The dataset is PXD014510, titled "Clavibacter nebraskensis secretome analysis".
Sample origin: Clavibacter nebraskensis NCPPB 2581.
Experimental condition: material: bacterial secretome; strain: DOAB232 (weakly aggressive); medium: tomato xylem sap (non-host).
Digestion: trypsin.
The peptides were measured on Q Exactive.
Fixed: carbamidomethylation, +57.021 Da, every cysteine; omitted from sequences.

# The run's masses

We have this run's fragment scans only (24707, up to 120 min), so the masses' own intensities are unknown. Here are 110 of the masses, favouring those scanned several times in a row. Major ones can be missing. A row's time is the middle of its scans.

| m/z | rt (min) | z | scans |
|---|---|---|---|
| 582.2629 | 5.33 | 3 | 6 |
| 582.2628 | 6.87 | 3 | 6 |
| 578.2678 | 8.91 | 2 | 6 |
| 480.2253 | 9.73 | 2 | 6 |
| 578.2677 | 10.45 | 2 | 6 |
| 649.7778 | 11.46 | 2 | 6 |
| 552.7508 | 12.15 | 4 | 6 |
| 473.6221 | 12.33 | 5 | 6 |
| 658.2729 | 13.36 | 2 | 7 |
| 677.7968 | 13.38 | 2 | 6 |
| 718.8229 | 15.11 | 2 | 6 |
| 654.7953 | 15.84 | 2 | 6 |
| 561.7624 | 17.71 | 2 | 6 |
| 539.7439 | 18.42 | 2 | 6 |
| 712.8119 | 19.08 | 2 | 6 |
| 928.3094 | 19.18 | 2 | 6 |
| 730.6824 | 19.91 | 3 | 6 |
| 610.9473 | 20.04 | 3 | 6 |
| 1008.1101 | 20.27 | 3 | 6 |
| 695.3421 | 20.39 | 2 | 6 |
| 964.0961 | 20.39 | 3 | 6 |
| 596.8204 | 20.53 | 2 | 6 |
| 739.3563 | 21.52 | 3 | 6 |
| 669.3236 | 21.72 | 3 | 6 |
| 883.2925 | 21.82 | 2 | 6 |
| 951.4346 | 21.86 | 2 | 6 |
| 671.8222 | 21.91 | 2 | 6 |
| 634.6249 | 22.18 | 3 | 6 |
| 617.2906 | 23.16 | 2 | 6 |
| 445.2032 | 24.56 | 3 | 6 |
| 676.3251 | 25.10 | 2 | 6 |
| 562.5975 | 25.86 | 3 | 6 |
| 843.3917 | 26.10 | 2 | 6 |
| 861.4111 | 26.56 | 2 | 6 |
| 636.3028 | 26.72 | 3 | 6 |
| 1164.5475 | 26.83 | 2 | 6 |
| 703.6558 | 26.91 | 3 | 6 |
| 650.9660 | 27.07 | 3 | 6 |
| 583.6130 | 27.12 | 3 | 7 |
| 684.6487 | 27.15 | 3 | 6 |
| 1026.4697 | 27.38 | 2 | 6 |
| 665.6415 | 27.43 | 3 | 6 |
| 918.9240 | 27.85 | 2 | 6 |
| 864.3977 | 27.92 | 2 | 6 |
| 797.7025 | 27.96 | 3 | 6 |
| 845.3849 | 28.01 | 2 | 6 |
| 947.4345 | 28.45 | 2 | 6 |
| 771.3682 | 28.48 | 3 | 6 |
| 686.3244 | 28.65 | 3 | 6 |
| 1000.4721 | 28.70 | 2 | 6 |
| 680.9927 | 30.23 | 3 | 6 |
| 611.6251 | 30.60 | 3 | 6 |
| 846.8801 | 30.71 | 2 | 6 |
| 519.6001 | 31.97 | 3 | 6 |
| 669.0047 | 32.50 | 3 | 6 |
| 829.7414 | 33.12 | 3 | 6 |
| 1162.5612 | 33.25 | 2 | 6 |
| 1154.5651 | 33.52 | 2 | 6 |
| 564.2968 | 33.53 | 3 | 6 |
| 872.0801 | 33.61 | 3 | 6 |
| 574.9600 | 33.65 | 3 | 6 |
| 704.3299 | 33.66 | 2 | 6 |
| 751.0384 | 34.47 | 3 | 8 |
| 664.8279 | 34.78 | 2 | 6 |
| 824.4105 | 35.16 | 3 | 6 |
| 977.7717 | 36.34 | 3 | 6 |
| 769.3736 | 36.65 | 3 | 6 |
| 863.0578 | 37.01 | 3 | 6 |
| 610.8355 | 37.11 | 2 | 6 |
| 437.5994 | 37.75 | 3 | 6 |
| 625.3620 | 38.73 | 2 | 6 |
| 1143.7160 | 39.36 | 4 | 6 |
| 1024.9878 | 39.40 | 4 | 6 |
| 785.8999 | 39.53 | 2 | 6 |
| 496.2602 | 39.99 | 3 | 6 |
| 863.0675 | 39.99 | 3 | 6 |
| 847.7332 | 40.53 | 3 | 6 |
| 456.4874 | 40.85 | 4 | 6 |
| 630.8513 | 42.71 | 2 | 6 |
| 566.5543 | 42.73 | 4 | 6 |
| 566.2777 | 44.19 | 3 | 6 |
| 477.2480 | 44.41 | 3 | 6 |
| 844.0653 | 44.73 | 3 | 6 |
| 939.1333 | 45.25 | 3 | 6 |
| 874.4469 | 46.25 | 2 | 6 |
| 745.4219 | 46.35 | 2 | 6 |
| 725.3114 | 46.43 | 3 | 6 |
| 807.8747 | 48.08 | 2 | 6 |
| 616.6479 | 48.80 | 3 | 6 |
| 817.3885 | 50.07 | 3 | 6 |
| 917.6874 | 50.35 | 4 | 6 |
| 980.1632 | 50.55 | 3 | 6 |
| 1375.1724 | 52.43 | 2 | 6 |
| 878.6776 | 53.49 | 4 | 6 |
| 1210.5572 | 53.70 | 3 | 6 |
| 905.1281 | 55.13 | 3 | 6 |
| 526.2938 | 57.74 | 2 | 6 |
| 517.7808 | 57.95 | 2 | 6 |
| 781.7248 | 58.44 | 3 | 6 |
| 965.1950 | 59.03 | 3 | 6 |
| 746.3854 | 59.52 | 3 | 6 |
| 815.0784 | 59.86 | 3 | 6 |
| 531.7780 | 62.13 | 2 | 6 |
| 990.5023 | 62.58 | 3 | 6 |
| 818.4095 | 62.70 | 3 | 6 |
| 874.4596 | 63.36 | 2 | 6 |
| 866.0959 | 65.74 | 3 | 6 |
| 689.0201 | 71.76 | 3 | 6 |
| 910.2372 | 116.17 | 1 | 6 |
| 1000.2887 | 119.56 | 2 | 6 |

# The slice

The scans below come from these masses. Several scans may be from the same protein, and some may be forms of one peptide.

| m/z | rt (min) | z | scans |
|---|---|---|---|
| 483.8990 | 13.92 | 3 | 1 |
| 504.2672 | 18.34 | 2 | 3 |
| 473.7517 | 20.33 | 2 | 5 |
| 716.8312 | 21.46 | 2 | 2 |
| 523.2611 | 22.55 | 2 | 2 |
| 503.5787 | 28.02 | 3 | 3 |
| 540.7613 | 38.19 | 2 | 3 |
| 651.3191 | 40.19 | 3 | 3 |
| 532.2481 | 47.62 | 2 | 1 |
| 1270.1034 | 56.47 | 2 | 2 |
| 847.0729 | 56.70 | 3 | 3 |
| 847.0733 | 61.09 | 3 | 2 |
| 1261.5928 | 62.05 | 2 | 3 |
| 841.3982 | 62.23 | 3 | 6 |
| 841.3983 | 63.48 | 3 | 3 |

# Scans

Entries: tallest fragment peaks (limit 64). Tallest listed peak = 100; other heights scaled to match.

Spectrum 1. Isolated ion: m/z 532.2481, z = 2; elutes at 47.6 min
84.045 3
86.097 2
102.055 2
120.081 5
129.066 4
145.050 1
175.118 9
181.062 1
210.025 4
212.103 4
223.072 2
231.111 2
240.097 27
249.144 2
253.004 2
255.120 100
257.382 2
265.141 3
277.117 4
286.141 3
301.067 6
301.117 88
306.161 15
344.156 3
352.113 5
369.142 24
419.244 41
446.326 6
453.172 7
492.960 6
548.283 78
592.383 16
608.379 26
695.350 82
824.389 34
Candidate: [Gln->pyro-Glu]-QQEFELMR (confidence 99%)
Source protein: Peptide ABC transporter, substrate-binding protein (CMN_02153, A0AAI9EJS1)
Fragment assignments:
175.118  y1
306.161  y2
419.244  y3
548.283  y4
695.350  y5
824.389  y6
240.097  b2
369.142  b3
223.072  b2-NH3
352.113  b3-NH3
84.045  a1
212.103  a2
277.117  EF internal
86.097  Imm-L/I
102.055  Imm-E
120.081  Imm-F

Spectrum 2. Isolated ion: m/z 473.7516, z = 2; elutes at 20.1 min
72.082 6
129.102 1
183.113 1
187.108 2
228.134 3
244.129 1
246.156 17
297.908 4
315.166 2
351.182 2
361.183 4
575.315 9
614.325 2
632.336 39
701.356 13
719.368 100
Candidate: AGVSGTIDAR (confidence 99%)
Source protein: Peptide ABC transporter, substrate-binding protein (CMN_02153, A0AAI9EJS1)
Fragment assignments:
246.156  y2
361.183  y3
575.315  y5
632.336  y6
719.368  y7
228.134  b3
315.166  b4
614.325  y6-H2O
351.182  y7-H2O^2
187.108  VS internal
244.129  GVS internal
72.082  Imm-V

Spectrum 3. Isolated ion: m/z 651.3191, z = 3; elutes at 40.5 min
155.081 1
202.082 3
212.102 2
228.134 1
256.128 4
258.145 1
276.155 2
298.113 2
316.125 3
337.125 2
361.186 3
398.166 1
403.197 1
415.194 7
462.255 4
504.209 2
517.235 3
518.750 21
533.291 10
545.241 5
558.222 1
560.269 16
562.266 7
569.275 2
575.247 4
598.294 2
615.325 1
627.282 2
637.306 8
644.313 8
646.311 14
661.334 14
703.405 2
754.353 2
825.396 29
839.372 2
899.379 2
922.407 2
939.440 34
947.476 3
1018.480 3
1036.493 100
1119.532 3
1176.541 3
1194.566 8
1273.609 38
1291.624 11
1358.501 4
Candidate: NSNVFVPGTPNYEASVEK (confidence 99%)
Source protein: Peptide ABC transporter, substrate-binding protein (CMN_02153, A0AAI9EJS1)
Fragment assignments:
276.155  y2
462.255  y4
533.291  y5
825.396  y7
939.440  y8
1036.493  y9
518.750  y9^2
569.275  y10^2
1194.566  y11
1291.624  y12
646.311  y12^2
202.082  b2
316.125  b3
415.194  b4
562.266  b5
661.334  b6
258.145  y2-H2O
922.407  y8-NH3
1018.480  y9-H2O
1119.532  y10-H2O
560.269  y10-H2O^2
1176.541  y11-H2O
637.306  y12-H2O^2
298.113  b3-H2O
398.166  b4-NH3
155.081  PG internal
212.102  PN internal
256.128  PGT internal
361.186  NVF internal
504.209  PNYE internal
575.247  PNYEA internal

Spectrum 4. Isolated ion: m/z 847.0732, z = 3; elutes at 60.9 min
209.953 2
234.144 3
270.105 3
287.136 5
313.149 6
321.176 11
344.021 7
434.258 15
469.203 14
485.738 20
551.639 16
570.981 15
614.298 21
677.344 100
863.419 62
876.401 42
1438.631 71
Candidate: QSAAQAGFNLIDSNSATWGADLSSK (confidence 90%)
Source protein: Peptide ABC transporter, substrate-binding protein (CMN_02153, A0AAI9EJS1)
Fragment assignments:
234.144  y2
321.176  y3
434.258  y4
677.344  y7
863.419  y8
1438.631  y14
287.136  b3
614.298  b7
270.105  b3-NH3
469.203  b5-NH3

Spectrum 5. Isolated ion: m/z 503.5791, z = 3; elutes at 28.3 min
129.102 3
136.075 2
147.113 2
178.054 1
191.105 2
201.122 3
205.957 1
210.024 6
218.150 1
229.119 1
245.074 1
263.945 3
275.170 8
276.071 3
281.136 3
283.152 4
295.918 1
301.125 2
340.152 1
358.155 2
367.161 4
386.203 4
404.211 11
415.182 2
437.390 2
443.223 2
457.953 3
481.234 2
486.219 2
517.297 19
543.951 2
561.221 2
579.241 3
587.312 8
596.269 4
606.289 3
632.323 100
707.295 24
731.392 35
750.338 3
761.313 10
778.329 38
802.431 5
Candidate: N[Deamidated]GYKDQAVDIEGAK (confidence 98%)
Source protein: Peptide ABC transporter, substrate-binding protein (CMN_02153, A0AAI9EJS1)
Fragment assignments:
147.113  y1
218.150  y2
275.170  y3
404.211  y4
517.297  y5
632.323  y6
731.392  y7
802.431  y8
587.312  y11^2
579.241  b5
707.295  b6
778.329  b7
129.102  y1-H2O
201.122  y2-NH3
386.203  y4-H2O
561.221  b5-H2O
761.313  b7-NH3
750.338  a7
229.119  DI internal
415.182  DIEG internal
443.223  KDQA internal
136.075  Imm-Y

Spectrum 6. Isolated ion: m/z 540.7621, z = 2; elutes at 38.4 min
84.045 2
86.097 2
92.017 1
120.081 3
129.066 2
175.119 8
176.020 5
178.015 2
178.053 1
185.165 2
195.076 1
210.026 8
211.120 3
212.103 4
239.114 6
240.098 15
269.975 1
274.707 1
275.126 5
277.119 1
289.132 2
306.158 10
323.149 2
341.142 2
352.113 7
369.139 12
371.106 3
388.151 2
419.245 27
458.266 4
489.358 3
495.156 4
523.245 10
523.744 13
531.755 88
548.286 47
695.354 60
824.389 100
Against scan 1, the neutral mass is about 17.03 Da heavier. Shared peaks include that scan's y1, y2, y3, y4, y5 and y6.
Candidate: QQEFELMR (confidence 99%)
Source protein: Peptide ABC transporter, substrate-binding protein (CMN_02153, A0AAI9EJS1)
Fragment assignments:
175.119  y1
306.158  y2
419.245  y3
548.286  y4
695.354  y5
824.389  y6
289.132  y2-NH3
239.114  b2-H2O
240.098  b2-NH3
369.139  b3-NH3
531.755  p-H2O^2
277.119  EF internal
84.045  Imm-E-H2O
86.097  Imm-L/I
120.081  Imm-F

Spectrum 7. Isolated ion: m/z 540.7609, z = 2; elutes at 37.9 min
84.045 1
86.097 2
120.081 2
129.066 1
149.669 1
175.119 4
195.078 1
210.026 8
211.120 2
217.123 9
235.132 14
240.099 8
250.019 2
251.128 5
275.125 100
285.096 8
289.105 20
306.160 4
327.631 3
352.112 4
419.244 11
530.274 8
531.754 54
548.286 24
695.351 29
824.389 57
The same precursor as scan 6. Shared peaks include that scan's y1, y2, y3, y4 and y5.
Candidate: QQEFELMR (confidence 99%)
Source protein: Peptide ABC transporter, substrate-binding protein (CMN_02153, A0AAI9EJS1)
Fragment assignments:
175.119  y1
306.160  y2
419.244  y3
548.286  y4
695.351  y5
530.274  y4-H2O
240.099  b2-NH3
531.754  p-H2O^2
84.045  Imm-E-H2O
86.097  Imm-L/I
120.081  Imm-F

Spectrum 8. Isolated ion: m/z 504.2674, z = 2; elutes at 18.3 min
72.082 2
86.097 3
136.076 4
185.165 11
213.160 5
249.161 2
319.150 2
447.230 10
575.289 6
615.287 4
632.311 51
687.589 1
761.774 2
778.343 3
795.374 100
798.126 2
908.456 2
Candidate: VLYGQGNTR (confidence 99%)
Source protein: Peptide ABC transporter, substrate-binding protein (CMN_02153, A0AAI9EJS1)
Fragment assignments:
447.230  y4
575.289  y5
632.311  y6
795.374  y7
908.456  y8
213.160  b2
615.287  y6-NH3
778.343  y7-NH3
185.165  a2
72.082  Imm-V
86.097  Imm-L/I
136.076  Imm-Y

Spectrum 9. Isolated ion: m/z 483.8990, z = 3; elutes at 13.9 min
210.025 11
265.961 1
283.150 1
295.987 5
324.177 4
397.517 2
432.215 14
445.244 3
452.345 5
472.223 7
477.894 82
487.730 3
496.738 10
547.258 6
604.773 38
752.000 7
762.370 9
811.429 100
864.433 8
Candidate: QLDTETDTDKQR (confidence 99%)
Source protein: Peptide ABC transporter, substrate-binding protein (CMN_02153, A0AAI9EJS1)
Fragment assignments:
324.177  y5^2
762.370  y6
432.215  y7^2
496.738  y8^2
547.258  y9^2
604.773  y10^2
487.730  y8-H2O^2
477.894  p-H2O^3

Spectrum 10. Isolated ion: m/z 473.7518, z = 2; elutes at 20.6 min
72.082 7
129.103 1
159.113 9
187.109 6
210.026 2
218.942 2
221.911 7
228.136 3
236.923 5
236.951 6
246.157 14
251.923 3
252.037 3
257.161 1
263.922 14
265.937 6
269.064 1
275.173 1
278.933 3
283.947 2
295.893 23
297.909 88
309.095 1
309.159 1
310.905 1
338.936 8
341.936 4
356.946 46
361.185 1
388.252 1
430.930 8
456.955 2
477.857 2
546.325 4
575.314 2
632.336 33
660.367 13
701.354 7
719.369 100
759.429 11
Same precursor as scan 2. Recurring here: scan 2's b3, y2, y3, y5, y6 and y7.
Candidate: AGVSGTIDAR (confidence 99%)
Source protein: Peptide ABC transporter, substrate-binding protein (CMN_02153, A0AAI9EJS1)
Fragment assignments:
246.157  y2
361.185  y3
575.314  y5
632.336  y6
719.369  y7
228.136  b3
701.354  b8
72.082  Imm-V

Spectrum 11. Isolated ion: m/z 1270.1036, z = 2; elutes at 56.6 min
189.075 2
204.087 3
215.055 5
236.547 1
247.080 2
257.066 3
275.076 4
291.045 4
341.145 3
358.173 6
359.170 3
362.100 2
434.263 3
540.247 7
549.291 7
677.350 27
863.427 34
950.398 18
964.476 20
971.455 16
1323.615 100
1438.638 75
Same neutral mass as scan 4, in a different charge state, but 4 min earlier. Recurring here: that scan's y4, y7, y8 and y14.
Candidate: QSAAQAGFNLIDSNSATWGADLSSK (confidence 90%)
Source protein: Peptide ABC transporter, substrate-binding protein (CMN_02153, A0AAI9EJS1)
Fragment assignments:
434.263  y4
549.291  y5
677.350  y7
863.427  y8
964.476  y9
1323.615  y13
1438.638  y14
358.173  b4
341.145  b4-NH3
540.247  b6-NH3
971.455  b10-NH3
359.170  ATW internal

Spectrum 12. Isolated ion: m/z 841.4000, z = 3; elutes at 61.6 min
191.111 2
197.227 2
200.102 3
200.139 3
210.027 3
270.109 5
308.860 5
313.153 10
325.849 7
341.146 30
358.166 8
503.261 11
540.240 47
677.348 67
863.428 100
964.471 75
Compared with scan 11, the neutral mass is about 17.01 Da lighter. Shared peaks include that scan's y7, y8 and y9.
Candidate: [Gln->pyro-Glu]-QSAAQAGFNLIDSNSATWGADLSSK (confidence 90%)
Source protein: Peptide ABC transporter, substrate-binding protein (CMN_02153, A0AAI9EJS1)
Fragment assignments:
677.348  y7
863.428  y8
964.471  y9
270.109  b3
341.146  b4
540.240  b6
313.153  a4
200.102  AQ internal

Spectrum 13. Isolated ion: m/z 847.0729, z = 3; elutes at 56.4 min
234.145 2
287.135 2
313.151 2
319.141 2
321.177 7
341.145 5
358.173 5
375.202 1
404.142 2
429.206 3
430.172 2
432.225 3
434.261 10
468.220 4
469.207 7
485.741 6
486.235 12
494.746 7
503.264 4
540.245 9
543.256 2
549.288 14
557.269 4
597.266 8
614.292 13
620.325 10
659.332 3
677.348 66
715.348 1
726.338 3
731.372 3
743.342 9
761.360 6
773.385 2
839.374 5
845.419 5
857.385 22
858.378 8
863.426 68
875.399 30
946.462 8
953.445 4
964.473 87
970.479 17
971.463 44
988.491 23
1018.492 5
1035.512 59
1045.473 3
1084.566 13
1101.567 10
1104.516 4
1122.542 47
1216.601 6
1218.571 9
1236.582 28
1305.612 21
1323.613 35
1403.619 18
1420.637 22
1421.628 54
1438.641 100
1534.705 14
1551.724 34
The same precursor as scan 4, but 4 min earlier. Shared peaks include that scan's b3, b7, y2, y3, y4, y7, y8 and y14.
Candidate: QSAAQAGFNLIDSNSATWGADLSSK (confidence 99%)
Source protein: Peptide ABC transporter, substrate-binding protein (CMN_02153, A0AAI9EJS1)
Fragment assignments:
234.145  y2
321.177  y3
434.261  y4
549.288  y5
620.325  y6
677.348  y7
863.426  y8
964.473  y9
1035.512  y10
1122.542  y11
1236.582  y12
1323.613  y13
1438.641  y14
1551.724  y15
287.135  b3
358.173  b4
486.235  b5
557.269  b6
614.292  b7
761.360  b8
875.399  b9
988.491  b10
1101.567  b11
1216.601  b12
659.332  y7-H2O
845.419  y8-H2O
946.462  y9-H2O
1018.492  y10-NH3
1218.571  y12-H2O
1305.612  y13-H2O
1420.637  y14-H2O
1421.628  y14-NH3
1534.705  y15-NH3
341.145  b4-NH3
468.220  b5-H2O
469.207  b5-NH3
540.245  b6-NH3
597.266  b7-NH3
743.342  b8-H2O
857.385  b9-H2O
858.378  b9-NH3
970.479  b10-H2O
971.463  b10-NH3
319.141  GFN internal
375.202  FNL internal
404.142  DSNS internal
430.172  WGAD internal
432.225  GFNL internal

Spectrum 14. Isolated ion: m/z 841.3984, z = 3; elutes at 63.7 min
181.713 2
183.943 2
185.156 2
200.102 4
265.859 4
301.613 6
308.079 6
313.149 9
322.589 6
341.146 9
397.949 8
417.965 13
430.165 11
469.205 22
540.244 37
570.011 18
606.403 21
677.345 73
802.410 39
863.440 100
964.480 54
Same precursor as scan 12, but 2 min later. Shared peaks include scan 12's b4, b6, y7, y8 and y9.
Candidate: [Gln->pyro-Glu]-QSAAQAGFNLIDSNSATWGADLSSK (confidence 90%)
Source protein: Peptide ABC transporter, substrate-binding protein (CMN_02153, A0AAI9EJS1)
Fragment assignments:
677.345  y7
863.440  y8
964.480  y9
341.146  b4
469.205  b5
540.244  b6
313.149  a4
200.102  AQ internal

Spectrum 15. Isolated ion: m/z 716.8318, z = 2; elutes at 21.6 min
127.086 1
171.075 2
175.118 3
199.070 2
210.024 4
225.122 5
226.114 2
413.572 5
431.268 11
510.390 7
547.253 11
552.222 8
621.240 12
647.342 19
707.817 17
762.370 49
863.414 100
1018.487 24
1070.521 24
Candidate: [Gln->pyro-Glu]-QLDTETDTDKQR (confidence 99%)
Source protein: Peptide ABC transporter, substrate-binding protein (CMN_02153, A0AAI9EJS1)
Fragment assignments:
175.118  y1
431.268  y3
647.342  y5
762.370  y6
863.414  y7
547.253  y9^2
225.122  b2
552.222  b5-H2O
707.817  p-H2O^2

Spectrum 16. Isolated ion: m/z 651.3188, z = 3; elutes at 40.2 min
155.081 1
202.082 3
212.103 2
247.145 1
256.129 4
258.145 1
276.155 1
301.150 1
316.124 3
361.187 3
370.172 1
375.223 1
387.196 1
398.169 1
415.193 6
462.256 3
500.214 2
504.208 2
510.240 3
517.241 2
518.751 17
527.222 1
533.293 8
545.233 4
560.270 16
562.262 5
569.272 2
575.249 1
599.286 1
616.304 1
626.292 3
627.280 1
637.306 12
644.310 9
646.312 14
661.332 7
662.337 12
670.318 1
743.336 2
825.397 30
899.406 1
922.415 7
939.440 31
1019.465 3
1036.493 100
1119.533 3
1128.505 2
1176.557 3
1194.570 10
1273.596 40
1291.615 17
Same precursor as scan 3 and at about the same time. Recurring here: scan 3's y7, y8, y9, y9^2, y10^2, y11, y12 and y12^2.
Candidate: NSNVFVPGTPNYEASVEK (confidence 99%)
Source protein: Peptide ABC transporter, substrate-binding protein (CMN_02153, A0AAI9EJS1)
Fragment assignments:
276.155  y2
375.223  y3
462.256  y4
533.293  y5
662.337  y6
825.397  y7
939.440  y8
1036.493  y9
518.751  y9^2
569.272  y10^2
1194.570  y11
1291.615  y12
646.312  y12^2
202.082  b2
316.124  b3
415.193  b4
562.262  b5
661.332  b6
258.145  y2-H2O
922.415  y8-NH3
1019.465  y9-NH3
510.240  y9-NH3^2
1119.533  y10-H2O
560.270  y10-H2O^2
1176.557  y11-H2O
637.306  y12-H2O^2
398.169  b4-NH3
545.233  b5-NH3
644.310  b6-NH3
387.196  a4
155.081  PG internal
212.103  PN internal
247.145  VF internal
256.129  PGT internal
301.150  SNV internal
361.187  NVF internal
370.172  GTPN internal
504.208  PNYE internal
575.249  PNYEA internal

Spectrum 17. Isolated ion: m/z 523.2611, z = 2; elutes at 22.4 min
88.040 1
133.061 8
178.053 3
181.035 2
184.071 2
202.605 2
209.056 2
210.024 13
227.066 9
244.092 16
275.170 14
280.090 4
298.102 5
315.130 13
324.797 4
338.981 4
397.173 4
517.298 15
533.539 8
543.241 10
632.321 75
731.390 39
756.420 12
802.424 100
Compared with scan 5, the neutral mass is about 463.21 Da lighter. The peaks in common include that scan's y3, y5, y6, y7 and y8. Shifted by that mass: that scan's b6 to 244.092 (b2 here), b7 to 315.130 (b3 here).
Candidate: DQAVDIEGAK (confidence 99%)
Source protein: Peptide ABC transporter, substrate-binding protein (CMN_02153, A0AAI9EJS1)
Fragment assignments:
275.170  y3
517.298  y5
632.321  y6
731.390  y7
802.424  y8
244.092  b2
315.130  b3
227.066  b2-NH3
298.102  b3-NH3
397.173  b4-NH3
88.040  a1

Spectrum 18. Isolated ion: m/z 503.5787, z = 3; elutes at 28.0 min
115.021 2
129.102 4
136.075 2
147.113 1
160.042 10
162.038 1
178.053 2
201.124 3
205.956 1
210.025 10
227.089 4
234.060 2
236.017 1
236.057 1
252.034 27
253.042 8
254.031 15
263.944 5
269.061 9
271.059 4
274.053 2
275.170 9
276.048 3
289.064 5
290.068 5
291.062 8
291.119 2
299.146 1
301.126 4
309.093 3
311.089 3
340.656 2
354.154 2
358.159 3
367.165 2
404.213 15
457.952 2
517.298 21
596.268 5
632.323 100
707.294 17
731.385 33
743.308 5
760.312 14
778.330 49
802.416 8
Same precursor as scan 5 and at about the same time. Recurring here: scan 5's b7, y1, y3, y4, y5, y6, y7 and y8.
Candidate: N[Deamidated]GYKDQAVDIEGAK (confidence 95%)
Source protein: Peptide ABC transporter, substrate-binding protein (CMN_02153, A0AAI9EJS1)
Fragment assignments:
147.113  y1
275.170  y3
404.213  y4
517.298  y5
632.323  y6
731.385  y7
802.416  y8
707.294  b6
354.154  b6^2
778.330  b7
129.102  y1-H2O
201.124  y2-NH3
760.312  b7-H2O
358.159  DIE internal
136.075  Imm-Y

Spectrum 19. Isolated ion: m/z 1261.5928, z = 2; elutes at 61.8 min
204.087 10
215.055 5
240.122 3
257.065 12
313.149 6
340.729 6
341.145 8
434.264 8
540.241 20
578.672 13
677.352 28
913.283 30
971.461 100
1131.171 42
Same neutral mass as scan 14, in a different charge state, but 2 min earlier. Shared peaks include that scan's b4, b6 and y7.
Candidate: [Gln->pyro-Glu]-QSAAQAGFNLIDSNSATWGADLSSK (confidence 60%)
Source protein: Peptide ABC transporter, substrate-binding protein (CMN_02153, A0AAI9EJS1), if the peptide is right
Fragment assignments:
434.264  y4
677.352  y7
341.145  b4
540.241  b6
971.461  b10
313.149  a4

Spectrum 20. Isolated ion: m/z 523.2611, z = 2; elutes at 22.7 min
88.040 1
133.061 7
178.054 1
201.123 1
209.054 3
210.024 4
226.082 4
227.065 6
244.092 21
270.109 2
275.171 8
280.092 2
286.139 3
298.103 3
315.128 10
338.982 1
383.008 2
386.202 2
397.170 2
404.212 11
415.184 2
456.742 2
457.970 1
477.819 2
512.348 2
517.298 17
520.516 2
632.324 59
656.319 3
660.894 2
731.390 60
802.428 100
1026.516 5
The same precursor as scan 17 and at about the same time. Recurring here: scan 17's b2, b3, y3, y5, y6, y7 and y8.
Candidate: DQAVDIEGAK (confidence 99%)
Source protein: Peptide ABC transporter, substrate-binding protein (CMN_02153, A0AAI9EJS1)
Fragment assignments:
275.171  y3
404.212  y4
517.298  y5
632.324  y6
731.390  y7
802.428  y8
244.092  b2
315.128  b3
201.123  y2-NH3
386.202  y4-H2O
456.742  y9-H2O^2
226.082  b2-H2O
227.065  b2-NH3
298.103  b3-NH3
397.170  b4-NH3
88.040  a1
286.139  AVD internal
415.184  DIEG internal

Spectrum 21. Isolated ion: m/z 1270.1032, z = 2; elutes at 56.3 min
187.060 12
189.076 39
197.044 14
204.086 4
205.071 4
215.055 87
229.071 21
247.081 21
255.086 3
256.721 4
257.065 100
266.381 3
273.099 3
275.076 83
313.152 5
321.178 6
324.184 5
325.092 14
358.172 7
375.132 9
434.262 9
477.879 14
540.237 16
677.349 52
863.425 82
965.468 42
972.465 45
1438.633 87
Same precursor as scan 11 and at about the same time. Shared peaks include that scan's b4, y4, y7, y8 and y14.
Candidate: QSAAQAGFNLIDSNSATWGADLSSK (confidence 90%)
Source protein: Peptide ABC transporter, substrate-binding protein (CMN_02153, A0AAI9EJS1)
Fragment assignments:
321.178  y3
434.262  y4
677.349  y7
863.425  y8
1438.633  y14
358.172  b4
540.237  b6-NH3

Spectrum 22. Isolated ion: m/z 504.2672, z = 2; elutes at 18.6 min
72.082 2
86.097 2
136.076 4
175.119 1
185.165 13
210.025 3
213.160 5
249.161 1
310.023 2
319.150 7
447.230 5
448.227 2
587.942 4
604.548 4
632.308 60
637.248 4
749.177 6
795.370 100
The same precursor as scan 8 and at about the same time. The peaks in common include that scan's b2, y4, y6 and y7.
Candidate: VLYGQGNTR (confidence 99%)
Source protein: Peptide ABC transporter, substrate-binding protein (CMN_02153, A0AAI9EJS1)
Fragment assignments:
175.119  y1
447.230  y4
632.308  y6
795.370  y7
213.160  b2
185.165  a2
72.082  Imm-V
86.097  Imm-L/I
136.076  Imm-Y

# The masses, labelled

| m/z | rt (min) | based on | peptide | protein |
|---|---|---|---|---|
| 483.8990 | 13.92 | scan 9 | QLDTETDTDKQR | Peptide ABC transporter, substrate-binding protein (A0AAI9EJS1) |
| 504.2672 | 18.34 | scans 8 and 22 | VLYGQGNTR | Peptide ABC transporter, substrate-binding protein (A0AAI9EJS1) |
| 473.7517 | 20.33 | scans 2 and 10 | AGVSGTIDAR | Peptide ABC transporter, substrate-binding protein (A0AAI9EJS1) |
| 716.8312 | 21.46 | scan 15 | [Gln->pyro-Glu]-QLDTETDTDKQR | Peptide ABC transporter, substrate-binding protein (A0AAI9EJS1) |
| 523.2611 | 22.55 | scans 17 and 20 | DQAVDIEGAK | Peptide ABC transporter, substrate-binding protein (A0AAI9EJS1) |
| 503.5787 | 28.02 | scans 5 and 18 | N[Deamidated]GYKDQAVDIEGAK | Peptide ABC transporter, substrate-binding protein (A0AAI9EJS1) |
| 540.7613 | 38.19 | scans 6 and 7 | QQEFELMR | Peptide ABC transporter, substrate-binding protein (A0AAI9EJS1) |
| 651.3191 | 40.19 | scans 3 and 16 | NSNVFVPGTPNYEASVEK | Peptide ABC transporter, substrate-binding protein (A0AAI9EJS1) |
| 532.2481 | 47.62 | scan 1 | [Gln->pyro-Glu]-QQEFELMR | Peptide ABC transporter, substrate-binding protein (A0AAI9EJS1) |
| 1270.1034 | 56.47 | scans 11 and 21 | QSAAQAGFNLIDSNSATWGADLSSK | Peptide ABC transporter, substrate-binding protein (A0AAI9EJS1) |
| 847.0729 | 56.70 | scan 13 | QSAAQAGFNLIDSNSATWGADLSSK | Peptide ABC transporter, substrate-binding protein (A0AAI9EJS1) |
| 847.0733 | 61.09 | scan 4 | QSAAQAGFNLIDSNSATWGADLSSK | Peptide ABC transporter, substrate-binding protein (A0AAI9EJS1) |
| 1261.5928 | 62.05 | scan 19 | [Gln->pyro-Glu]-QSAAQAGFNLIDSNSATWGADLSSK (uncertain) | Peptide ABC transporter, substrate-binding protein (A0AAI9EJS1), if the peptide is right |
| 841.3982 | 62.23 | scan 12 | [Gln->pyro-Glu]-QSAAQAGFNLIDSNSATWGADLSSK | Peptide ABC transporter, substrate-binding protein (A0AAI9EJS1) |
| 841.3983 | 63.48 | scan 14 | [Gln->pyro-Glu]-QSAAQAGFNLIDSNSATWGADLSSK | Peptide ABC transporter, substrate-binding protein (A0AAI9EJS1) |

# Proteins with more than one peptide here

- Scans 1, 2, 3, 4, 5, 6, 7, 8, 9, 10, 11, 12, 13, 14, 15, 16, 17, 18, 20, 21 and 22: 8 peptides of Peptide ABC transporter, substrate-binding protein (CMN_02153, A0AAI9EJS1). These scans cover residues 403-434, 440-458, 460-492 and 539-550 of its 609 residues. Scan 19 may belong here too.